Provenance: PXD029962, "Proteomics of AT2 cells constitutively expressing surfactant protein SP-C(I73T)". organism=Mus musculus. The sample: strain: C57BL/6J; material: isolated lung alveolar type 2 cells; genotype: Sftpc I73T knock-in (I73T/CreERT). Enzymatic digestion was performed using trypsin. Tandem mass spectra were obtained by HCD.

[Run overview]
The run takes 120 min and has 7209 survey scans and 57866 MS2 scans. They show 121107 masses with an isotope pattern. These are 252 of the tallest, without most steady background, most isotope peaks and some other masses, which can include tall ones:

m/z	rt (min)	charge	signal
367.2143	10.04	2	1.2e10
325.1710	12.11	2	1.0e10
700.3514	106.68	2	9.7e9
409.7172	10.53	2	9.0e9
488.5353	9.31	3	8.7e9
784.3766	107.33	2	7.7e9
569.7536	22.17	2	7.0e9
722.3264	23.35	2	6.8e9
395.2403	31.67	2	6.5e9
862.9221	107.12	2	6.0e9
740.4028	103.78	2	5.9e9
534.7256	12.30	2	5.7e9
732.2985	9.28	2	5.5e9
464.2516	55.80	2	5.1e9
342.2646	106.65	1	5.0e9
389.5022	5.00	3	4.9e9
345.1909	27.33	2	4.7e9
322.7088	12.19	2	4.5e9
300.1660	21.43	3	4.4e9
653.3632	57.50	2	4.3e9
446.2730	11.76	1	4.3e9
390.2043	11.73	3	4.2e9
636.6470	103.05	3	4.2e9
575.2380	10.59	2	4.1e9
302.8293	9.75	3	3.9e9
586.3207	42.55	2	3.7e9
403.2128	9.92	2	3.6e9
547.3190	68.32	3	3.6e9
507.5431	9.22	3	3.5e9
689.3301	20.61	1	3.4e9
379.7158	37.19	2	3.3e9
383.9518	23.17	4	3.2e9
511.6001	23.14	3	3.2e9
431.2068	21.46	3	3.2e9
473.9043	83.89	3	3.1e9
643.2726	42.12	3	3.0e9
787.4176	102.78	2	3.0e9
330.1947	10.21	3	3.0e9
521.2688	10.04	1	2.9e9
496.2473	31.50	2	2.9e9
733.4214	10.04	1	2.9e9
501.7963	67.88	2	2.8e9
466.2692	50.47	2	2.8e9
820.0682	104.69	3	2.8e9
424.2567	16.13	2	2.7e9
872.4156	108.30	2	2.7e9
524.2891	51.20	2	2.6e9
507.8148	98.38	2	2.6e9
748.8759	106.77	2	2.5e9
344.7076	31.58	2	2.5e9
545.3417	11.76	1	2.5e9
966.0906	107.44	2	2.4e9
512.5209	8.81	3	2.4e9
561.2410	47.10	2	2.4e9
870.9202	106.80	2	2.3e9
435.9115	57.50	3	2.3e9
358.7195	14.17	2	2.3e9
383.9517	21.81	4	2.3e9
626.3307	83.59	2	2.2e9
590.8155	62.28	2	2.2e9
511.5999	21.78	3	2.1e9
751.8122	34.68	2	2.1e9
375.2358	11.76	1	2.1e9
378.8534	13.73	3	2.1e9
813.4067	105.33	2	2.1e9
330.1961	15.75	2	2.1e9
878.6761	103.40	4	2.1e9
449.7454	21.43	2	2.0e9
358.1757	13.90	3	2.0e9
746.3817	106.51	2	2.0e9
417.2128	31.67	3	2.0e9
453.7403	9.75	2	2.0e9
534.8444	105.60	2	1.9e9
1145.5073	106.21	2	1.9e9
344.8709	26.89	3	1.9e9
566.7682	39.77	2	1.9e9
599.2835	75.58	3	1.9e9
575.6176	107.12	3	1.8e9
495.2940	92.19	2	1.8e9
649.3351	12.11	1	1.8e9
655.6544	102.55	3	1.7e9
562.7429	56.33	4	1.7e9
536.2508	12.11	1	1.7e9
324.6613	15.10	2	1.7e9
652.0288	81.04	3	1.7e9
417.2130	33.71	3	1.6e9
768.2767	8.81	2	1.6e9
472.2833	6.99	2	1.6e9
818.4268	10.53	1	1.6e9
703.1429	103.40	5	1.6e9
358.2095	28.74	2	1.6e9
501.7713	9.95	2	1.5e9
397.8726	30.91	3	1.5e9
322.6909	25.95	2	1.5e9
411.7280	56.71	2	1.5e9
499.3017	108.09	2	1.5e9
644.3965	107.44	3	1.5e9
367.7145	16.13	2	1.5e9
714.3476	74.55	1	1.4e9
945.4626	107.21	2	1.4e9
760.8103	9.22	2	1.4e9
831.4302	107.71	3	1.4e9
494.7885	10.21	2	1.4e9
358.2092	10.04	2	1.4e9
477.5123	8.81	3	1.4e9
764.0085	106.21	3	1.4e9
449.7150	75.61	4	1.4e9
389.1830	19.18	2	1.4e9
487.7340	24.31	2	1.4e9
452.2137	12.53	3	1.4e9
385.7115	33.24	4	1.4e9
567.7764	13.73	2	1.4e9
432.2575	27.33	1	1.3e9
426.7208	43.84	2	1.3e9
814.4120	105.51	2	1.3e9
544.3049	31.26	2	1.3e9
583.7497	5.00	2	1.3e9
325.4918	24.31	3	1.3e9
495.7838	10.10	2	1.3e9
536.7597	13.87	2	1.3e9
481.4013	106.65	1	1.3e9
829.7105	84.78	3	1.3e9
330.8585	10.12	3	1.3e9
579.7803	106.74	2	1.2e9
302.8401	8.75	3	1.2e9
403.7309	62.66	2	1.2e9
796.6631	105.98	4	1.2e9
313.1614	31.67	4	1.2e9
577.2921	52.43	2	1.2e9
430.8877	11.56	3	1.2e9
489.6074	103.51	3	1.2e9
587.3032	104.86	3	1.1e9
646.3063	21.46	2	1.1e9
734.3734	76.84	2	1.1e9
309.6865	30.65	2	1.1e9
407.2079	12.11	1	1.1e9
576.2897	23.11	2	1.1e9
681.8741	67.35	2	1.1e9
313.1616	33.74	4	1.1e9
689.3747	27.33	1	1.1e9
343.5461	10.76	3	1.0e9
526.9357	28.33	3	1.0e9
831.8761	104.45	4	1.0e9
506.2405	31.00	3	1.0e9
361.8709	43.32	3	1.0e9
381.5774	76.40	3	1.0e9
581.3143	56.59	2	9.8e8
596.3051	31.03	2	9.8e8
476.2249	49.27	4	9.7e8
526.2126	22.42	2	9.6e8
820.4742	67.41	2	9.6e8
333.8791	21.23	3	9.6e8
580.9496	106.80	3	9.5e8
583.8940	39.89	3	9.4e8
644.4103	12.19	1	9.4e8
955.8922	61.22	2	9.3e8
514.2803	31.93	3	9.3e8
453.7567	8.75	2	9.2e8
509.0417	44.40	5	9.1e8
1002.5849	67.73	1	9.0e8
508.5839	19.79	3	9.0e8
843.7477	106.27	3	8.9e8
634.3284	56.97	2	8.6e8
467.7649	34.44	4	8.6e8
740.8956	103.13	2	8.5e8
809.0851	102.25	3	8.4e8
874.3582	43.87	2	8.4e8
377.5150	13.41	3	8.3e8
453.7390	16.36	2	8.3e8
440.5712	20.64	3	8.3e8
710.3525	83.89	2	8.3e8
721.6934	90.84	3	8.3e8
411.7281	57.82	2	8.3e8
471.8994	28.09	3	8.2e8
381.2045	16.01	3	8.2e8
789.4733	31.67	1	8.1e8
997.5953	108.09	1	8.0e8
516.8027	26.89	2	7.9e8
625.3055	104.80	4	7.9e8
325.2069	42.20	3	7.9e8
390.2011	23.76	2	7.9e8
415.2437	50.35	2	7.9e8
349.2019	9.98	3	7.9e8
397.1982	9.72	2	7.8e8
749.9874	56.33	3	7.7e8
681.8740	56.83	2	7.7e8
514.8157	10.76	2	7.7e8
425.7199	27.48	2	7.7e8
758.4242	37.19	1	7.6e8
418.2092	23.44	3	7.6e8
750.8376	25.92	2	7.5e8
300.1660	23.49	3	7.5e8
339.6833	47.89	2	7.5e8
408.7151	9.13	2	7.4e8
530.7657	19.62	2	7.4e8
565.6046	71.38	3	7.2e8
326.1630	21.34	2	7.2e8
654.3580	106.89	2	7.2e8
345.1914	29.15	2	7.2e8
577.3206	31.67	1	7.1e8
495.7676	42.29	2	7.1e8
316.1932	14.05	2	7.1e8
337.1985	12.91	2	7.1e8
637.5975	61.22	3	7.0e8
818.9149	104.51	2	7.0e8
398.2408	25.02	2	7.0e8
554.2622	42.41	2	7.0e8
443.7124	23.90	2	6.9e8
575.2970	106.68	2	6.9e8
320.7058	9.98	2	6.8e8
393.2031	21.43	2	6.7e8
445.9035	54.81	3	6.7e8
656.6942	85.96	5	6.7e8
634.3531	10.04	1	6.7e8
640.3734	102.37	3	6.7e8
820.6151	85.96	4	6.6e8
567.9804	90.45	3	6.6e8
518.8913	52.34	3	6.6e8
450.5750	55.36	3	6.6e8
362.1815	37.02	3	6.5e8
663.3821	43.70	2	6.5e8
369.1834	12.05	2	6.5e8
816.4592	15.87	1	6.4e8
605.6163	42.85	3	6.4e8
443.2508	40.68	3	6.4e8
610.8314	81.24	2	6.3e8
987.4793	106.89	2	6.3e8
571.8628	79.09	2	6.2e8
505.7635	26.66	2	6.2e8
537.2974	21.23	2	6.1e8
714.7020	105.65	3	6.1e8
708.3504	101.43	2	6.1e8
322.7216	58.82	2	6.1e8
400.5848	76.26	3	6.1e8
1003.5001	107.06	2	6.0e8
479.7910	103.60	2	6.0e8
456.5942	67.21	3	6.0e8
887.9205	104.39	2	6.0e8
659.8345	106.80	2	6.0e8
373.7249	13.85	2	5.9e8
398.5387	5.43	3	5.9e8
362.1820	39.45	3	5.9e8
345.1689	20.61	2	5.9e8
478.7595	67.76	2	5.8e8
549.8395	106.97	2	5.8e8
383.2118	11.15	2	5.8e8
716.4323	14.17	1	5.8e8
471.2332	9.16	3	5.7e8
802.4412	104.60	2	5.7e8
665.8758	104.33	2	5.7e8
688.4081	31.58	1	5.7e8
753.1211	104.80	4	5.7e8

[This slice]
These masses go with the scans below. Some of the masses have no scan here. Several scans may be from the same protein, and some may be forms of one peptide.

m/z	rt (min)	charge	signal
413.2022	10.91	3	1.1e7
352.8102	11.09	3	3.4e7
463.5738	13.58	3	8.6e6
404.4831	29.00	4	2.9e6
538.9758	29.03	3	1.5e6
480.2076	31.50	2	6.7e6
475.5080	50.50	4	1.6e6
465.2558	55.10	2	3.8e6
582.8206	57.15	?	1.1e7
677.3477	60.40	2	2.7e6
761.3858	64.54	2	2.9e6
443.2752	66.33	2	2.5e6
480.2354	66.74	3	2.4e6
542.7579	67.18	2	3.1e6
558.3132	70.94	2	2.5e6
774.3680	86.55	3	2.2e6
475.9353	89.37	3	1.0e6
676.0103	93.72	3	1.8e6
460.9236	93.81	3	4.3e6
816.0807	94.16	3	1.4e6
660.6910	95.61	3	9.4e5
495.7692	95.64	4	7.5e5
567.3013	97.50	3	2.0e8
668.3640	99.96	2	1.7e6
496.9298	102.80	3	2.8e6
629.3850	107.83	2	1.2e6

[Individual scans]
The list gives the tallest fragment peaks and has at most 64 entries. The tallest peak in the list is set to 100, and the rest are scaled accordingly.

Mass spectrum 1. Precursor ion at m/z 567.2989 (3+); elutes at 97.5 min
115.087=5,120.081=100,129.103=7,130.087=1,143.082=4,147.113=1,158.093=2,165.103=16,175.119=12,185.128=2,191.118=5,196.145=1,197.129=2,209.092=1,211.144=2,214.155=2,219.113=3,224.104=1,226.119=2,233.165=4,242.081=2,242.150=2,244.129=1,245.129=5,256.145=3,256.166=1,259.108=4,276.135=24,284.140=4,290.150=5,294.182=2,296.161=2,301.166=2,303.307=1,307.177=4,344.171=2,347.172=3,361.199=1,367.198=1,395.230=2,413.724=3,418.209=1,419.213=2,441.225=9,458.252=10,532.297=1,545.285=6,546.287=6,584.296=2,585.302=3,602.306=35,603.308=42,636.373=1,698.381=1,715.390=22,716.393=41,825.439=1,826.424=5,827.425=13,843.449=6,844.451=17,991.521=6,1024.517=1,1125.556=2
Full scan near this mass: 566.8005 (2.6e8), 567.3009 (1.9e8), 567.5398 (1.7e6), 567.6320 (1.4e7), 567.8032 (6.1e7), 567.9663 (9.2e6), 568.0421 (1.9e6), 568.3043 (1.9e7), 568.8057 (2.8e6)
Ions assigned:
147.113: y_1
294.182: y_2
395.230: y_3
636.373: y_5
1024.517: y_8
1125.556: y_9
129.103: y_1-H2O
130.087: y_1-NH3
233.165: a_2
120.081: imm(F)
Peptide call: LFADKTC(cam)EVLQTFK
Certainty: 90%
Protein: Leukocyte elastase inhibitor (Serpinb9, O08797)
Another precursor seems to contribute: AAFQLGSPWR (2+), giving b_2 143.082, y_1 175.119, b_3 290.150, y_2 361.199, b_4 418.209, y_3 458.252, y_4 545.285, y_5 602.306, y_6 715.390, y_7 843.449

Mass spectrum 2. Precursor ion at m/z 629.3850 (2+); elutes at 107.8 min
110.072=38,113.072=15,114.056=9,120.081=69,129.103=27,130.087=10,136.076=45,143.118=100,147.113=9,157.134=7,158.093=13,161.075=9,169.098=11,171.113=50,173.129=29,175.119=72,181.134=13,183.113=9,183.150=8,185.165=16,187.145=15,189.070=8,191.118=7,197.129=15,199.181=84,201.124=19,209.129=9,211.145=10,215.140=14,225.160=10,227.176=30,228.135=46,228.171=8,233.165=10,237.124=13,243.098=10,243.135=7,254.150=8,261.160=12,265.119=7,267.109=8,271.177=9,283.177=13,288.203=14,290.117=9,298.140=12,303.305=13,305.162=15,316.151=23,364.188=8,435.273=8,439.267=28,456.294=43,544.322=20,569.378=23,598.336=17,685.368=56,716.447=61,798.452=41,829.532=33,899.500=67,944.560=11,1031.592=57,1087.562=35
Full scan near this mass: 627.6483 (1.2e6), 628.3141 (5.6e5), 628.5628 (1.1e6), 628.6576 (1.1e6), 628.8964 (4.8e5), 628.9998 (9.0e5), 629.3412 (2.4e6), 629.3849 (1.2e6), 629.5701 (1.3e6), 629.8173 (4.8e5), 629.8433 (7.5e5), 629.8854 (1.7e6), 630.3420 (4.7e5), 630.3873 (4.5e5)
Ions assigned:
175.119: y_1
288.203: y_2
456.294: y_4
569.378: y_5
716.447: y_6
829.532: y_7
944.560: y_8
1031.592: y_9
227.176: b_2
158.093: y_1-NH3
271.177: y_2-NH3
439.267: y_4-NH3
199.181: a_2
298.140: int LSD-H2O
316.151: int LSD
120.081: imm(F)
Peptide call: LLSDIFIPALR
Certainty: 99%
Protein: Dynein axonemal heavy chain 5 (Dnah5, Q8VHE6)

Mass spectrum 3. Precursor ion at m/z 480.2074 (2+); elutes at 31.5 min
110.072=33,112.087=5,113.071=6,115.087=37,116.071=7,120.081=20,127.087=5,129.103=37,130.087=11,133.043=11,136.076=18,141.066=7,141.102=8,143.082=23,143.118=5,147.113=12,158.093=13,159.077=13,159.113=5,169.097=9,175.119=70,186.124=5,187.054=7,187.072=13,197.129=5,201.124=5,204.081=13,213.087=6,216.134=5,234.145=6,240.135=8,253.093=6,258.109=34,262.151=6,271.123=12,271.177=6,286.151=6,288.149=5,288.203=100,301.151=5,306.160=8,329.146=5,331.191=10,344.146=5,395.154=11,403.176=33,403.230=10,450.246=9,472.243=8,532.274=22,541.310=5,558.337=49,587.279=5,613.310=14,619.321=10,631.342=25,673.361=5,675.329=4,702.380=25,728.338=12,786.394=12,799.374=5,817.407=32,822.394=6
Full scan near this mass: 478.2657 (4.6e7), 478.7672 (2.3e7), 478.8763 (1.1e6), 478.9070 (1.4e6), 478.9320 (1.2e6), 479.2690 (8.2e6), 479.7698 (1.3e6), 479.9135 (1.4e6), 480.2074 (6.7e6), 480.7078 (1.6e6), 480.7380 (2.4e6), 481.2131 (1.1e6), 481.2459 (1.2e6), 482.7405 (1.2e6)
Ions assigned:
175.119: y_1
450.246: y_3
613.310: y_4
728.338: y_5
799.374: y_6
158.093: y_1-NH3
286.151: y_2-NH3
133.043: a_1
204.081: a_2
112.087: imm(R-NH3)
120.081: imm(F)
136.076: imm(Y)
Peptide call: C(cam)ADYFQR
Certainty: 99%
Protein: Dynein axonemal heavy chain 5 (Dnah5, Q8VHE6)
Another precursor seems to contribute: AADAVEDLR (2+), giving b_2 143.082, b_3 258.109, y_2 288.203, b_4 329.146, y_3 403.230, y_4 532.274, y_5 631.342, y_6 702.380, y_7 817.407

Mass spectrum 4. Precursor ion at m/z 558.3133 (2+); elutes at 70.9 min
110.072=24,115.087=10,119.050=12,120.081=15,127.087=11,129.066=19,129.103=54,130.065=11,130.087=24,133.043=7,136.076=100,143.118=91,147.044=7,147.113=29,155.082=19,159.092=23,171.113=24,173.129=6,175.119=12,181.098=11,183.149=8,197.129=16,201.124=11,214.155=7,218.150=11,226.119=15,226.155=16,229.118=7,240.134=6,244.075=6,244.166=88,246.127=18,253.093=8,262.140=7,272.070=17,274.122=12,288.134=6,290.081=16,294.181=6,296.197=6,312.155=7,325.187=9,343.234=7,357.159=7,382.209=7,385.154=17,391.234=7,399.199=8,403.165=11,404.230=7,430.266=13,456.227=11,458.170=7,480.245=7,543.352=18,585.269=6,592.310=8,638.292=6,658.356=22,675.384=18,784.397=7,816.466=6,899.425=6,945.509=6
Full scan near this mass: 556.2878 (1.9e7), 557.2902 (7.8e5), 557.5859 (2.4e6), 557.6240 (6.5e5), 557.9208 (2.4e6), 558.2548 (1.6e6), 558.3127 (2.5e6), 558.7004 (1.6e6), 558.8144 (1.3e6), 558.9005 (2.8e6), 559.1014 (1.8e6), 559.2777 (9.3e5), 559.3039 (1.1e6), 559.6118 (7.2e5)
Ions assigned:
147.113: y_1
244.166: y_2
343.234: y_3
430.266: y_4
543.352: y_5
816.466: y_7
945.509: y_8
171.113: b_2
129.103: y_1-H2O
130.087: y_1-NH3
226.155: y_2-H2O
143.118: a_2
385.154: int EC(cam)I-H2O
403.165: int EC(cam)I
133.043: imm(C(cam))
Peptide call: AVEC(cam)IISVPK
Certainty: 99%
Protein: Dynein axonemal heavy chain 5 (Dnah5, Q8VHE6)

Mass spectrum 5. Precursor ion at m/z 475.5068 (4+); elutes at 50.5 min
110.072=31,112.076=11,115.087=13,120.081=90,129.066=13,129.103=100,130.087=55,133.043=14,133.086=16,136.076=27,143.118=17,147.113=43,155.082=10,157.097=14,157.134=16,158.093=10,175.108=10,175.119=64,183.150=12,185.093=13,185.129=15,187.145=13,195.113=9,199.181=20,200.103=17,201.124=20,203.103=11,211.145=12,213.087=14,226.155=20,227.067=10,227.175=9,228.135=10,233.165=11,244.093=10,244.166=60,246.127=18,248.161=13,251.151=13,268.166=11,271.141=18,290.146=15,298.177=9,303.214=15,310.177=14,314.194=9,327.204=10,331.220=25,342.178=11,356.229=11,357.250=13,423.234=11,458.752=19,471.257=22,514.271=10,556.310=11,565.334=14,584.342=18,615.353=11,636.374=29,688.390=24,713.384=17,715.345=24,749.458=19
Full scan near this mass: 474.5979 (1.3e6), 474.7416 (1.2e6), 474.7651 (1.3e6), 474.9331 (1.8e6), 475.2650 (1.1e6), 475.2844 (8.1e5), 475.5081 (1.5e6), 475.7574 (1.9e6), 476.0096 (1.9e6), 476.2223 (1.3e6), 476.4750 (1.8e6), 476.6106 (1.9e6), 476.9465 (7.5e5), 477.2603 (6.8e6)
Ions assigned:
175.119: y_1
331.220: y_2
423.234: y_7++
458.752: y_8++
356.229: b_3
471.257: b_4
584.342: b_5
713.384: b_6
158.093: y_1-NH3
314.194: y_2-NH3
715.345: y_6-NH3
514.271: y_9-NH3++
211.145: b_2-NH3
Peptide call: KVQDLEAAQALAQSDRR
Certainty: 99%
Protein: Unconventional myosin-Vb (Myo5b, P21271)

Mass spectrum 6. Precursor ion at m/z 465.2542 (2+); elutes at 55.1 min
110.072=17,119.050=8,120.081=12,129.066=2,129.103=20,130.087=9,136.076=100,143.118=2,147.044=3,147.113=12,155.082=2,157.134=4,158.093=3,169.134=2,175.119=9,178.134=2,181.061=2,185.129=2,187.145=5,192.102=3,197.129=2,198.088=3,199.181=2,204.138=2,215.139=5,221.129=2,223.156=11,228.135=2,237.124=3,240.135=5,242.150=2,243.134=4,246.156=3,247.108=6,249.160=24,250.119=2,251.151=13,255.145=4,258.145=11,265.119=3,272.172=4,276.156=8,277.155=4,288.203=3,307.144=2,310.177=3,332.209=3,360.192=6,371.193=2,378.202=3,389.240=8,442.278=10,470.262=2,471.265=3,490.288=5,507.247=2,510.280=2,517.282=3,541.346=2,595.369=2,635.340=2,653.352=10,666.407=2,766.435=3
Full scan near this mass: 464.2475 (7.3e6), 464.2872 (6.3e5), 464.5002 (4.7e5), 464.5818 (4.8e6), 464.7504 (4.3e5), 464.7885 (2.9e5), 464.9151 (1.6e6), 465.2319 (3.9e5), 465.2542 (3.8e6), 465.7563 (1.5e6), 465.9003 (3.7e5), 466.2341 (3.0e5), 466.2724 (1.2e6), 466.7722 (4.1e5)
Ions assigned:
147.113: y_1
276.156: y_2
389.240: y_3
490.288: y_4
653.352: y_5
766.435: y_6
277.155: b_2
129.103: y_1-H2O
130.087: y_1-NH3
258.145: y_2-H2O
635.340: y_5-H2O
249.160: a_2
187.145: int TL-CO
197.129: int TL-H2O
215.139: int TL
237.124: int YT-CO
243.134: int LE
247.108: int YT-H2O
265.119: int YT
360.192: int LYT-H2O
378.202: int LYT
507.247: int YTLE
136.076: imm(Y)
Peptide call: YLYTLEK
Certainty: 99%
Protein: Dynein axonemal heavy chain 5 (Dnah5, Q8VHE6) (or a close relative)

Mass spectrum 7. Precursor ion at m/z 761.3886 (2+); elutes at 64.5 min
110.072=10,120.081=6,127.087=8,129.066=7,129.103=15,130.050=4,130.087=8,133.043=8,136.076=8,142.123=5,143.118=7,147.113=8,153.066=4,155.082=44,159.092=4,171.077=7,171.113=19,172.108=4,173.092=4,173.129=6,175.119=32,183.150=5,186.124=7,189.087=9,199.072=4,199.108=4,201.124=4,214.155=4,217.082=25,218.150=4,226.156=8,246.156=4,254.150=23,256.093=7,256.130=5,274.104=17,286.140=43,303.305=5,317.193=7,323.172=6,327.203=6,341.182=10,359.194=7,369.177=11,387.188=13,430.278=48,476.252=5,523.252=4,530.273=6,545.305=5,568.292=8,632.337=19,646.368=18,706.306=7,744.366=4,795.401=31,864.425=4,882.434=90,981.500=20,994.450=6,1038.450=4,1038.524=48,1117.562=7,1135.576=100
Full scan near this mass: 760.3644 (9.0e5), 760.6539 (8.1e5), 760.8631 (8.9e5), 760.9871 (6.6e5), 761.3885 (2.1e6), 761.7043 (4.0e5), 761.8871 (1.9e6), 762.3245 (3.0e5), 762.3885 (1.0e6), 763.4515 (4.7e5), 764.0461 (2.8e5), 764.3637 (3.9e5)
Ions assigned:
175.119: y_1
246.156: y_2
317.193: y_3
430.278: y_4
545.305: y_5
632.337: y_6
795.401: y_7
882.434: y_8
981.500: y_9
1038.524: y_10
1135.576: y_11
568.292: y_11++
171.113: b_2
286.140: b_3
387.188: b_4
864.425: y_8-H2O
1117.562: y_11-H2O
369.177: b_4-H2O
523.252: b_6-H2O
143.118: a_2
359.194: a_4
127.087: int PG-CO
155.082: int PG
189.087: int DT-CO
199.072: int DT-H2O
199.108: int TP
217.082: int DT
254.150: int PGV
256.093: int GDT-H2O
256.130: int TPG
274.104: int GDT
341.182: int PGVS
136.076: imm(Y)
Peptide call: LGDTPGVSYSDIAAR
Certainty: 90%
Protein: Vacuolar protein sorting-associated protein 16 homolog (Vps16, Q920Q4)

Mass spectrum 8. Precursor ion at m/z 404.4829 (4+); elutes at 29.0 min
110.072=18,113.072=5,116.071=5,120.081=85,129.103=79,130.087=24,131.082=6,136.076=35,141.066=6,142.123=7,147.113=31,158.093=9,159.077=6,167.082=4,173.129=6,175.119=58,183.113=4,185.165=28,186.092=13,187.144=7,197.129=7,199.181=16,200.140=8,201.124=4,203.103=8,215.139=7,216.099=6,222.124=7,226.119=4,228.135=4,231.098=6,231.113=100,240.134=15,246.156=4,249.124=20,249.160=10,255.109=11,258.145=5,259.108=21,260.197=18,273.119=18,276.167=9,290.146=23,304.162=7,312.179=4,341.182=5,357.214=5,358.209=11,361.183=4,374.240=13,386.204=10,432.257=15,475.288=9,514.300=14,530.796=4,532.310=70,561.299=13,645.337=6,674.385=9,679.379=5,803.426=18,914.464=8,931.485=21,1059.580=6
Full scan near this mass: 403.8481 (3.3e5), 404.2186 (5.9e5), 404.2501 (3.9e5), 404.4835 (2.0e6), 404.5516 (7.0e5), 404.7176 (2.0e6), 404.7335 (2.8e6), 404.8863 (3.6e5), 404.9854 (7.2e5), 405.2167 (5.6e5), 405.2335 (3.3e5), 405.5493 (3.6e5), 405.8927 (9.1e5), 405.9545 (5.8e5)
Ions assigned:
175.119: y_1
304.162: y_2
432.257: y_3
561.299: y_4
674.385: y_5
803.426: y_6
931.485: y_7
1059.580: y_8
645.337: y_10++
158.093: y_1-NH3
914.464: y_7-NH3
185.165: a_2
Peptide call: VILTEKQELEKER
Certainty: 99%
Protein: Dynein axonemal heavy chain 5 (Dnah5, Q8VHE6)

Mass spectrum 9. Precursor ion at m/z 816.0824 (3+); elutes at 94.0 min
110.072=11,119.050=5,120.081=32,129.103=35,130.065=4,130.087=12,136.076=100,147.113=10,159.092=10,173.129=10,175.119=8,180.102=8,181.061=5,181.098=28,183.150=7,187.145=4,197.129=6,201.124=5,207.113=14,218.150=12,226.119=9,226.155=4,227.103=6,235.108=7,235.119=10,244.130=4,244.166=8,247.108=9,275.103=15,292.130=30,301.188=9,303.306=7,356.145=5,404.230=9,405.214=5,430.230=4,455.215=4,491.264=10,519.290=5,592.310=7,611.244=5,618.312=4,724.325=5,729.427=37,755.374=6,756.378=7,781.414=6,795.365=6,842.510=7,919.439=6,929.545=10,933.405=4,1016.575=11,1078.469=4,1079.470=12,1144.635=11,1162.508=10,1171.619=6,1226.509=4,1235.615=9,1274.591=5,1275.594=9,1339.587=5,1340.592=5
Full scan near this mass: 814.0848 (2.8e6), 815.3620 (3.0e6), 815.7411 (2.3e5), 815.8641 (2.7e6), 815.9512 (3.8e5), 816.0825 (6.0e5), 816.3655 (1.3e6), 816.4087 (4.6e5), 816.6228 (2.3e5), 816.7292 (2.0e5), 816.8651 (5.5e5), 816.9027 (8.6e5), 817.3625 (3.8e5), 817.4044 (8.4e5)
Ions assigned:
175.119: y_1
519.290: y_5
729.427: y_7
842.510: y_8
929.545: y_9
1016.575: y_10
1144.635: y_12
611.244: b_6
724.325: b_7
795.365: b_8
1340.592: b_14-H2O
226.119: int ATA-H2O
244.130: int ATA
110.072: imm(H)
120.081: imm(F)
Peptide call: EGHSEALASSFNAGASSLPLTATAR via the M+1 peak
Certainty: 90%
Protein: Dynein axonemal heavy chain 5 (Dnah5, Q8VHE6)

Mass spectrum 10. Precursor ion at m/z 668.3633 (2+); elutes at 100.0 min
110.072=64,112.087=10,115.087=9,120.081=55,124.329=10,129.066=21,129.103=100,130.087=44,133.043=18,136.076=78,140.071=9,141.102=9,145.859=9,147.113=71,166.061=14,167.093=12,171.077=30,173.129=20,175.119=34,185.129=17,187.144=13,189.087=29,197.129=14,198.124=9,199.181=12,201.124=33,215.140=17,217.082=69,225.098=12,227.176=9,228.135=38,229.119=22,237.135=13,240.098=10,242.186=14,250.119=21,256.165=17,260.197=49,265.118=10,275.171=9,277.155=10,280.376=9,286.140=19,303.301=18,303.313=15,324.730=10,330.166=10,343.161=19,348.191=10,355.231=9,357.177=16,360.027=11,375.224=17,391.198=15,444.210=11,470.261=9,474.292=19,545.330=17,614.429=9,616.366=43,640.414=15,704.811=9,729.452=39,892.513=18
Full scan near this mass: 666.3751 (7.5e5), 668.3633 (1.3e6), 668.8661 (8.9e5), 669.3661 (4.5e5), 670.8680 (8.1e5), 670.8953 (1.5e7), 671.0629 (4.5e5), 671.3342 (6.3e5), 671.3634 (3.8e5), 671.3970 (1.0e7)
Ions assigned:
147.113: y_1
260.197: y_2
375.224: y_3
474.292: y_4
545.330: y_5
616.366: y_6
729.452: y_7
892.513: y_8
217.082: b_2
330.166: b_3
444.210: b_4
129.103: y_1-H2O
130.087: y_1-NH3
242.186: y_2-H2O
189.087: a_2
256.165: int IAA
286.140: int AVD
343.161: int DLN
348.191: int YIA
355.231: int IAAV
357.177: int AAVD
391.198: int LNY
136.076: imm(Y)
Peptide call: TDLNYIAAVDLK
Certainty: 99%
Protein: Dynein axonemal heavy chain 5 (Dnah5, Q8VHE6)

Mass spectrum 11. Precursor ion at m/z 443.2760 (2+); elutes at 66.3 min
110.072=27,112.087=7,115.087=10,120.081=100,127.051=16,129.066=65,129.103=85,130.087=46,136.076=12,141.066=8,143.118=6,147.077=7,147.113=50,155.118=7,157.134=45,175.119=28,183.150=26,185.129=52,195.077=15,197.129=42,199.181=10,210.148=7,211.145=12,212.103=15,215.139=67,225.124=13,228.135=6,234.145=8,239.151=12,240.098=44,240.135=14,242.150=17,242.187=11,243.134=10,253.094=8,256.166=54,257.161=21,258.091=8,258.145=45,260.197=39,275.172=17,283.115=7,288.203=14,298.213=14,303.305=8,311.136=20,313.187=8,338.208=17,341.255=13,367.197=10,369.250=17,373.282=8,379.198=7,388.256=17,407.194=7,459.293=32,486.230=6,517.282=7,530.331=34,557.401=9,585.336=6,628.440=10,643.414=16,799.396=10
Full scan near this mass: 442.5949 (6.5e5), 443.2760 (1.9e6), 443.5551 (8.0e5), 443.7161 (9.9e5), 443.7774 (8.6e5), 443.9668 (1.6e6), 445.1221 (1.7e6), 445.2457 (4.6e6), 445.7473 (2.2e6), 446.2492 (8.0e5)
Ions assigned:
147.113: y_1
275.172: y_2
388.256: y_3
459.293: y_4
530.331: y_5
643.414: y_6
243.134: b_2
129.103: y_1-H2O
130.087: y_1-NH3
257.161: y_2-H2O
258.145: y_2-NH3
225.124: b_2-H2O
338.208: b_3-H2O
215.139: a_2
256.166: int LAA
298.213: int LLA
313.187: int ALQ
369.250: int LLAA
Peptide call: ELLAALQK
Certainty: 98%
Protein: Calcium homeostasis endoplasmic reticulum protein (Cherp, Q8CGZ0)

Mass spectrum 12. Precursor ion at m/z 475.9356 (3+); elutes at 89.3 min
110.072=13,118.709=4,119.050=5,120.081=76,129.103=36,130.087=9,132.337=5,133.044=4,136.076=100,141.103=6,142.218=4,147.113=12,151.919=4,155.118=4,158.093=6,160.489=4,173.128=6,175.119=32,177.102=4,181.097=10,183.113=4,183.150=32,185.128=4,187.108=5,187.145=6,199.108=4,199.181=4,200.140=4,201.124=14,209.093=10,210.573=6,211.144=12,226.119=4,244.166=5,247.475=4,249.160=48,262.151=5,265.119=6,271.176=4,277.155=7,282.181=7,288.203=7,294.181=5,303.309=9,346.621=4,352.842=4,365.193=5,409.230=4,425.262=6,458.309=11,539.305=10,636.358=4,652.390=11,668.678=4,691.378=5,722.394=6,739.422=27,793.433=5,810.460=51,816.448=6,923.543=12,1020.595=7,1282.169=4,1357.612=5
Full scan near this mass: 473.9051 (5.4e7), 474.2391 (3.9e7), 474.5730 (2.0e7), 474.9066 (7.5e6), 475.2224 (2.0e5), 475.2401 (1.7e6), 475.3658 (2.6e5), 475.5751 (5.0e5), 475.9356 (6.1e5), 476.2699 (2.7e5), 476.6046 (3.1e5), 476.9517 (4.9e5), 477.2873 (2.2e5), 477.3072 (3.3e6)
Ions assigned:
175.119: y_1
288.203: y_2
425.262: y_3
539.305: y_4
652.390: y_5
739.422: y_6
810.460: y_7
923.543: y_8
1020.595: y_9
277.155: b_2
158.093: y_1-NH3
271.176: y_2-NH3
722.394: y_6-NH3
793.433: y_7-NH3
249.160: a_2
173.128: int SL-CO
183.113: int SL-H2O
183.150: int PI-CO
185.128: int IA
201.124: int SL
211.144: int PI
282.181: int PIA
365.193: int LNH
110.072: imm(H)
136.076: imm(Y)
Peptide call: LYEPIASLNHLR
Certainty: 99%
Protein: Dynein axonemal heavy chain 5 (Dnah5, Q8VHE6)

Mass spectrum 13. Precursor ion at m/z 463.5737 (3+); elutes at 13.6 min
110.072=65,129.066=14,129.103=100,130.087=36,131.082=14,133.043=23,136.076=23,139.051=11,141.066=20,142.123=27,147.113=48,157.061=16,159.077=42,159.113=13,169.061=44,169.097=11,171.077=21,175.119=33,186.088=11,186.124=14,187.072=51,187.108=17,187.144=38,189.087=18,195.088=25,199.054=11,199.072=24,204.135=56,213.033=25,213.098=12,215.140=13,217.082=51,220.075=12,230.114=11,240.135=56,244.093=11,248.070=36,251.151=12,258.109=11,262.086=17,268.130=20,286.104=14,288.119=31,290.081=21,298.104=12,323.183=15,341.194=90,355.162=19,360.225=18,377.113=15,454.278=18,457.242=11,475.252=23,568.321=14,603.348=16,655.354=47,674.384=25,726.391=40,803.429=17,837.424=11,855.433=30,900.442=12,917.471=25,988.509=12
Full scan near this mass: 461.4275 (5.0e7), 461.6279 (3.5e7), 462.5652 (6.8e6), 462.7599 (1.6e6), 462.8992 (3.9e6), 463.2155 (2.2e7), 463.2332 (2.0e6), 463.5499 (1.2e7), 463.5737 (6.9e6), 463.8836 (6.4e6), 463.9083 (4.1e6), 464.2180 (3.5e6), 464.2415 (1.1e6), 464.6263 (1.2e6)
Ions assigned:
147.113: y_1
360.225: y_3
475.252: y_4
603.348: y_5
674.384: y_6
803.429: y_7
917.471: y_8
988.509: y_9
215.140: b_2
129.103: y_1-H2O
130.087: y_1-NH3
457.242: y_4-H2O
900.442: y_8-NH3
187.144: a_2
Peptide call: ITDAANEAKDNVK
Certainty: 99%
Protein: Dynein axonemal heavy chain 5 (Dnah5, Q8VHE6)
Another precursor seems to contribute: EGVSC(cam)EASNIHGK (3+), giving b_2 187.072, y_2 204.135, y_3 341.194, y_4 454.278, y_5 568.321, y_6 655.354, y_7 726.391, y_8 855.433

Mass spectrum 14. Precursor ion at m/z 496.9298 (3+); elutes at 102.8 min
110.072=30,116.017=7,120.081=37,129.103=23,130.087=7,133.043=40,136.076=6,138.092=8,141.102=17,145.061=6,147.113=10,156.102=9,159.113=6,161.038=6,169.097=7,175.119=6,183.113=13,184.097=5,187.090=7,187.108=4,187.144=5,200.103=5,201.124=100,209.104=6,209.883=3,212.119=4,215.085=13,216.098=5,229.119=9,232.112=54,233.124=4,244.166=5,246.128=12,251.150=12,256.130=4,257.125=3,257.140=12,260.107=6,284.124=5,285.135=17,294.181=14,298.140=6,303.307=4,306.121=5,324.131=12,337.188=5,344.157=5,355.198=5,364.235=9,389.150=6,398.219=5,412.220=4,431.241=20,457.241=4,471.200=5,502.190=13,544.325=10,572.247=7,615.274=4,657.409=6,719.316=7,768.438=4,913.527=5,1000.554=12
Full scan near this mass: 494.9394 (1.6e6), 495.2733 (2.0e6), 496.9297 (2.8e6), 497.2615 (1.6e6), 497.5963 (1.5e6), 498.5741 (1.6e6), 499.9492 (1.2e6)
Ions assigned:
147.113: y_1
294.181: y_2
431.241: y_3
544.325: y_4
657.409: y_5
913.527: y_8
1000.554: y_9
229.119: b_2
389.150: b_3
129.103: y_1-H2O
130.087: y_1-NH3
768.438: y_6-NH3
201.124: a_2
216.098: int SGA
257.125: int GAQ
344.157: int SGAQ
364.235: int LLH
398.219: int LHF
110.072: imm(H)
120.081: imm(F)
133.043: imm(C(cam))
Peptide call: DLC(cam)VSGAQLLHFK via the M+1 peak
Certainty: 99%
Protein: Dynein axonemal heavy chain 5 (Dnah5, Q8VHE6)

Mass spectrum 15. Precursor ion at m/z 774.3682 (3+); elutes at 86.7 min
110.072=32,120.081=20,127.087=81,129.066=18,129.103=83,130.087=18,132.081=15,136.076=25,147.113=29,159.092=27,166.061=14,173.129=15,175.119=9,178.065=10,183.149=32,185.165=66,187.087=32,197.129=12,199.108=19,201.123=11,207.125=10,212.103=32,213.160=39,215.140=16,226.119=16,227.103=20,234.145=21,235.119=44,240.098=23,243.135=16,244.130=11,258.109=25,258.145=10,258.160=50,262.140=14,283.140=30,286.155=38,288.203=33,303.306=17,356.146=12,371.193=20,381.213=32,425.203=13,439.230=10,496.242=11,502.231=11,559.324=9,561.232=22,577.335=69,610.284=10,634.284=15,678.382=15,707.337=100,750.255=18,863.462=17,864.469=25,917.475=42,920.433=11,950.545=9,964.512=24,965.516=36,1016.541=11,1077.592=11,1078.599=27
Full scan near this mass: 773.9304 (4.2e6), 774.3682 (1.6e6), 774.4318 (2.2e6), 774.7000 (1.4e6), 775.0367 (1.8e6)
Ions assigned:
147.113: y_1
262.140: y_2
425.203: y_3
496.242: y_4
610.284: y_5
707.337: y_6
917.475: y_8
286.155: b_2
129.103: y_1-H2O
130.087: y_1-NH3
244.130: y_2-H2O
258.160: a_2
283.140: int PNA
356.146: int PEE
561.232: int PNAYD
120.081: imm(F)
136.076: imm(Y)
159.092: imm(W)
Peptide call: VWFDKENPEEEPLPNAYDK via the M+1 peak
Certainty: 90%
Protein: Dynein axonemal heavy chain 5 (Dnah5, Q8VHE6)

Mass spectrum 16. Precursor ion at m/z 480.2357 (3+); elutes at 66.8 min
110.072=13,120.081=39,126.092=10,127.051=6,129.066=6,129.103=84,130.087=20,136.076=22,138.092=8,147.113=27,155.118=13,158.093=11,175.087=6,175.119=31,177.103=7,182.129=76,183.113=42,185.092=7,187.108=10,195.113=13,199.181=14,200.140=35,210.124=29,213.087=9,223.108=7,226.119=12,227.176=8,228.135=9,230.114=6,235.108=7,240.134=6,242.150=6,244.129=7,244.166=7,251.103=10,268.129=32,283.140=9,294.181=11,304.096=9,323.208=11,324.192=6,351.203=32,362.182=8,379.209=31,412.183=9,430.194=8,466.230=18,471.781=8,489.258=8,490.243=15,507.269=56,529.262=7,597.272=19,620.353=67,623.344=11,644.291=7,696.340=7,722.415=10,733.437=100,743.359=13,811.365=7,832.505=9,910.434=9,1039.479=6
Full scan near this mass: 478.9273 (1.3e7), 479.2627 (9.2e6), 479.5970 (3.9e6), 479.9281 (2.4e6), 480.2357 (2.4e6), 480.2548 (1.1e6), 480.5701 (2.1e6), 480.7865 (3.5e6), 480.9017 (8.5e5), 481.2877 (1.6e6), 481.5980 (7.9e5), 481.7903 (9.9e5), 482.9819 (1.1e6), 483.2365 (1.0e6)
Ions assigned:
147.113: y_1
294.181: y_2
351.203: y_3
466.230: y_4
597.272: y_5
696.340: y_6
811.365: y_7
910.434: y_8
1039.479: y_9
529.262: b_5
743.359: b_7
130.087: y_1-NH3
129.103: a_2
244.129: a_3
304.096: int MDG
430.194: int GDKE
120.081: imm(F)
Peptide call: VGDKEVDVMDGFK
Certainty: 99%
Protein: Dynein axonemal heavy chain 5 (Dnah5, Q8VHE6)
Another precursor seems to contribute: QVIIQGFR (2+), giving y_1 175.119, b_2 228.135, y_3 379.209, y_4 507.269, y_5 620.353, y_6 733.437, y_7 832.505

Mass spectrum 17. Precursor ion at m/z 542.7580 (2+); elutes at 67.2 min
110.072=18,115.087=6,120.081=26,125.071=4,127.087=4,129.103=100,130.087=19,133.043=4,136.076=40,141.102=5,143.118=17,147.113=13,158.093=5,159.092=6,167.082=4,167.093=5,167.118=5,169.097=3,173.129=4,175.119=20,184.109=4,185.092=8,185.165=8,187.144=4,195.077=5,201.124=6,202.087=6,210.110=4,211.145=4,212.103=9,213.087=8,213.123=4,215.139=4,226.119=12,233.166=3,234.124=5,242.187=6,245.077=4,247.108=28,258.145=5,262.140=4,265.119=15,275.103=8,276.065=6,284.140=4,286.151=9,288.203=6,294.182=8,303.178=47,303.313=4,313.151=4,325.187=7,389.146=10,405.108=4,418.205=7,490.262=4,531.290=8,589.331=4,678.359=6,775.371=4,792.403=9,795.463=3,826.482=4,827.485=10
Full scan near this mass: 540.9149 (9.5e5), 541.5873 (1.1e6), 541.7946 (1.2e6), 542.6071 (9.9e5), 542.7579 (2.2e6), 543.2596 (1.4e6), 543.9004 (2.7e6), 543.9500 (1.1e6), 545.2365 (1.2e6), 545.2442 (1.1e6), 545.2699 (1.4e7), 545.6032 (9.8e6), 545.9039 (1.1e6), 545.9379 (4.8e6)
Ions assigned:
175.119: y_1
303.178: y_2
418.205: y_3
531.290: y_4
678.359: y_5
792.403: y_6
158.093: y_1-NH3
286.151: y_2-NH3
775.371: y_6-NH3
275.103: b_2-H2O
389.146: b_3-H2O
265.119: a_2
120.081: imm(F)
136.076: imm(Y)
Peptide call: EYNFLDQR
Certainty: 99%
Protein: Dynein axonemal heavy chain 5 (Dnah5, Q8VHE6)

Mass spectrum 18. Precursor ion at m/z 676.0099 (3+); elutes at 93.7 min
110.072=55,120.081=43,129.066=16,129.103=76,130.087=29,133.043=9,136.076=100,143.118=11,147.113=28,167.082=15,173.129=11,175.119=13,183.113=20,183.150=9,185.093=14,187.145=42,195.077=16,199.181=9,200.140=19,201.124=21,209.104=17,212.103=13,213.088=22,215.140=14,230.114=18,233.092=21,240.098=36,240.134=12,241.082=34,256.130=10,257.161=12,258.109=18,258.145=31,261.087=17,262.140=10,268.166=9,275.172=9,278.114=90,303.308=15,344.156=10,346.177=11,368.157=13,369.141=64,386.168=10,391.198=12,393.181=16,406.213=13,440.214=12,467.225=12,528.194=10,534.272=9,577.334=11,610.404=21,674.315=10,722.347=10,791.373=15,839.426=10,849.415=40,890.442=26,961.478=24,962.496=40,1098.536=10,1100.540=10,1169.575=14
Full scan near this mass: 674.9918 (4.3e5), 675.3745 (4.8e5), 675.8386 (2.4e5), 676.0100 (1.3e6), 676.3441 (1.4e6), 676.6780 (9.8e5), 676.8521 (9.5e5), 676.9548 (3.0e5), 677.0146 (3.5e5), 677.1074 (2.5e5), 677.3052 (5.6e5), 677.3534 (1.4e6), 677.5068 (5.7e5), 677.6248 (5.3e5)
Ions assigned:
147.113: y_1
275.172: y_2
406.213: y_3
534.272: y_4
791.373: y_6
890.442: y_7
961.478: y_8
1098.536: y_9
1169.575: y_10
258.109: b_2
386.168: b_3
129.103: y_1-H2O
130.087: y_1-NH3
257.161: y_2-H2O
258.145: y_2-NH3
240.098: b_2-H2O
241.082: b_2-NH3
368.157: b_3-H2O
369.141: b_3-NH3
467.225: b_4-H2O
839.426: b_8-H2O
230.114: a_2
110.072: imm(H)
Peptide call: QEQVTTAVAHAVEQQMQK
Certainty: 99%
Protein: Calcium homeostasis endoplasmic reticulum protein (Cherp, Q8CGZ0)
Another precursor seems to contribute: YNILGTNAIMDK (2+), giving y_2 262.140, b_2 278.114, b_3 391.198, y_3 393.181, y_8 849.415, y_9 962.496

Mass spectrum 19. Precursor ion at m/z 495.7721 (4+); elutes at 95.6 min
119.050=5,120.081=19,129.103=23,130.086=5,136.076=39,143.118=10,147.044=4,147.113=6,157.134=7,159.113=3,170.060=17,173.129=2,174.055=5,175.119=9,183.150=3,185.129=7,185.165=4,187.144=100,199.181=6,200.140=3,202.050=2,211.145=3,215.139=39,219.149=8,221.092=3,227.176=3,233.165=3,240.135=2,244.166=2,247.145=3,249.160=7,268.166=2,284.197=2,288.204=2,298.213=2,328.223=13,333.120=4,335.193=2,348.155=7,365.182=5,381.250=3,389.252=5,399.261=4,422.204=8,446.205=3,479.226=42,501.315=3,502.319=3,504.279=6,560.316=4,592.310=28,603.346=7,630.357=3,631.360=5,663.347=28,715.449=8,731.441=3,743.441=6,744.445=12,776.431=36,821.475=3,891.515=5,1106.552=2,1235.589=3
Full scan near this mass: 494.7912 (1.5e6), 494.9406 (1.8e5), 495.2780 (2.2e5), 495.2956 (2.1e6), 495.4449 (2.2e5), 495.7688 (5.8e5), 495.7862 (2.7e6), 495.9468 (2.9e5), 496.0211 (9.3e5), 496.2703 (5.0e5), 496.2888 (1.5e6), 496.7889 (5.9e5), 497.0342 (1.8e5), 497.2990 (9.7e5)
Ions assigned:
175.119: y_1
288.204: y_2
389.252: y_3
504.279: y_4
603.346: y_5
731.441: y_6
1106.552: y_9
1235.589: y_10
221.092: b_2
136.076: imm(Y)
Peptide call: YGLLVAKEEMDKVDTLR
Certainty: 90%
Protein: Dynein axonemal heavy chain 5 (Dnah5, Q8VHE6)

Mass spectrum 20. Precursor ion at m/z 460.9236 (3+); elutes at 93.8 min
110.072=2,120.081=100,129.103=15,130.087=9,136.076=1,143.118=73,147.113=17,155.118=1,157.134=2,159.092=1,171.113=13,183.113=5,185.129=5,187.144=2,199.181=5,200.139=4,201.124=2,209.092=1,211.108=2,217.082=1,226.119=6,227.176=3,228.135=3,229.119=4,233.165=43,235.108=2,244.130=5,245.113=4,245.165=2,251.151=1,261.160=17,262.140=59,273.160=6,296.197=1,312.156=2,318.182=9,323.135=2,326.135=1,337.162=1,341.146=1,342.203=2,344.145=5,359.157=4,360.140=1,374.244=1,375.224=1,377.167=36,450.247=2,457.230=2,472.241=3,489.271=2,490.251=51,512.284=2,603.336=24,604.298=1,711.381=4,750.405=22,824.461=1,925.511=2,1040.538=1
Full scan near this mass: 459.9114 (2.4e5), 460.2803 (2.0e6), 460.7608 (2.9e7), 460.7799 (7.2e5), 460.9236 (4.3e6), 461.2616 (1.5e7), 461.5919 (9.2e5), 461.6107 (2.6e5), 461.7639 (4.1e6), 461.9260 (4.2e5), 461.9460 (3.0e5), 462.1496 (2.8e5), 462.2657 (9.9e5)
Ions assigned:
147.113: y_1
262.140: y_2
375.224: y_3
512.284: y_4
711.381: y_6
824.461: y_7
925.511: y_8
1040.538: y_9
228.135: b_2
129.103: y_1-H2O
130.087: y_1-NH3
244.130: y_2-H2O
245.113: y_2-NH3
211.108: b_2-NH3
200.139: a_2
110.072: imm(H)
Peptide call: LNLDTLAQHLDK
Certainty: 99%
Protein: sn-1-specific diacylglycerol lipase ABHD11 (Abhd11, Q8K4F5)

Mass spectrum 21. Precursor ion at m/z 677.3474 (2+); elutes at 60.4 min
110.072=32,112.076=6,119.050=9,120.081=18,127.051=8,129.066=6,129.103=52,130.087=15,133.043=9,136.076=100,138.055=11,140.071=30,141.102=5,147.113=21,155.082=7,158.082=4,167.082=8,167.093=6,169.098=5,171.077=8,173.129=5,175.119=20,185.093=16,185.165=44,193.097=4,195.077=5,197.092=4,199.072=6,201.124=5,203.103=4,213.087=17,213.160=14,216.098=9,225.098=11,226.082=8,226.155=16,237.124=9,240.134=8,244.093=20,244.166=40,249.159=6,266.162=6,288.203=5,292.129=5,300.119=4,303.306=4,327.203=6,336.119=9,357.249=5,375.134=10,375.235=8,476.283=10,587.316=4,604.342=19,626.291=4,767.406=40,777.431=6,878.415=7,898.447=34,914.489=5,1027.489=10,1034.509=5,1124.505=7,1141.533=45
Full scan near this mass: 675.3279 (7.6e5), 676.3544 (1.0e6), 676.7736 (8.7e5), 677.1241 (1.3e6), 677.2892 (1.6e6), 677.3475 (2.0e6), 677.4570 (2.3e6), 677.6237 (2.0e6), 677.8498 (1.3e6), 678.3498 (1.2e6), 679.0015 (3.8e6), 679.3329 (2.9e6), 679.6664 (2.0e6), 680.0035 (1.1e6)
Ions assigned:
175.119: y_1
288.203: y_2
375.235: y_3
476.283: y_4
604.342: y_5
767.406: y_6
898.447: y_7
1027.489: y_8
1141.533: y_9
213.160: b_2
327.203: b_3
878.415: b_7
587.316: y_5-NH3
1124.505: y_9-NH3
185.165: a_2
173.129: int SL-CO
201.124: int SL
216.098: int NE-CO
226.082: int NE-H2O
244.093: int NE
292.129: int YQ
375.134: int NEM
136.076: imm(Y)
Peptide call: LVNEMYQTSLR
Certainty: 99%
Protein: Dynein axonemal heavy chain 5 (Dnah5, Q8VHE6)

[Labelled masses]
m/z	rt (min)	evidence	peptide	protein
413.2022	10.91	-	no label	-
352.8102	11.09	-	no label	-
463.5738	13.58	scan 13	ITDAANEAKDNVK	Dnah5
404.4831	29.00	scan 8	VILTEKQELEKER	Dnah5
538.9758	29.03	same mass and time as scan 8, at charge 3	VILTEKQELEKER	Dnah5
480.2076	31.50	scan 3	C(cam)ADYFQR	Dnah5
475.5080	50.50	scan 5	KVQDLEAAQALAQSDRR	Myo5b
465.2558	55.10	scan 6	YLYTLEK	Dnah5 (or a close relative)
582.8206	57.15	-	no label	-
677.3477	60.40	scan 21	LVNEMYQTSLR	Dnah5
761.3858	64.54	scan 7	LGDTPGVSYSDIAAR	Vps16
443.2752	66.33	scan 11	ELLAALQK	Cherp
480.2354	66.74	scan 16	VGDKEVDVMDGFK	Dnah5
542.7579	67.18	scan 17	EYNFLDQR	Dnah5
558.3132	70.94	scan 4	AVEC(cam)IISVPK	Dnah5
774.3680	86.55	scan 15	VWFDKENPEEEPLPNAYDK via the M+1 peak	Dnah5
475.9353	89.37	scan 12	LYEPIASLNHLR	Dnah5
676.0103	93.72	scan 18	QEQVTTAVAHAVEQQMQK	Cherp
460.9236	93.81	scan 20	LNLDTLAQHLDK	Abhd11
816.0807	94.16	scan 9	EGHSEALASSFNAGASSLPLTATAR via the M+1 peak	Dnah5
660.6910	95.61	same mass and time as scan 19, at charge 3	YGLLVAKEEMDKVDTLR	Dnah5
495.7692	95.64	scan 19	YGLLVAKEEMDKVDTLR	Dnah5
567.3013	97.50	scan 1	LFADKTC(cam)EVLQTFK	Serpinb9
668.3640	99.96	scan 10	TDLNYIAAVDLK	Dnah5
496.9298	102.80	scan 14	DLC(cam)VSGAQLLHFK via the M+1 peak	Dnah5
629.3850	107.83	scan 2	LLSDIFIPALR	Dnah5

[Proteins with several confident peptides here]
- Scans 2, 3, 4, 6, 8, 9, 10, 12, 13, 14, 15, 16, 17, 19 and 21: 15 peptides of Dynein axonemal heavy chain 5 (Dnah5, Q8VHE6). These scans cover residues 167-177, 334-353, 522-529, 860-872, 917-941, 1034-1043, 1284-1300, 2893-2904, 3157-3163, 3676-3688, 3728-3740, 3832-3842, 3968-3986 and 4590-4601 of its 4621 residues. 1 of the peptides could also come from a close relative.
- Scans 11 and 18: 2 peptides of Calcium homeostasis endoplasmic reticulum protein (Cherp, Q8CGZ0). These scans cover residues 128-145 and 232-239 of its 936 residues.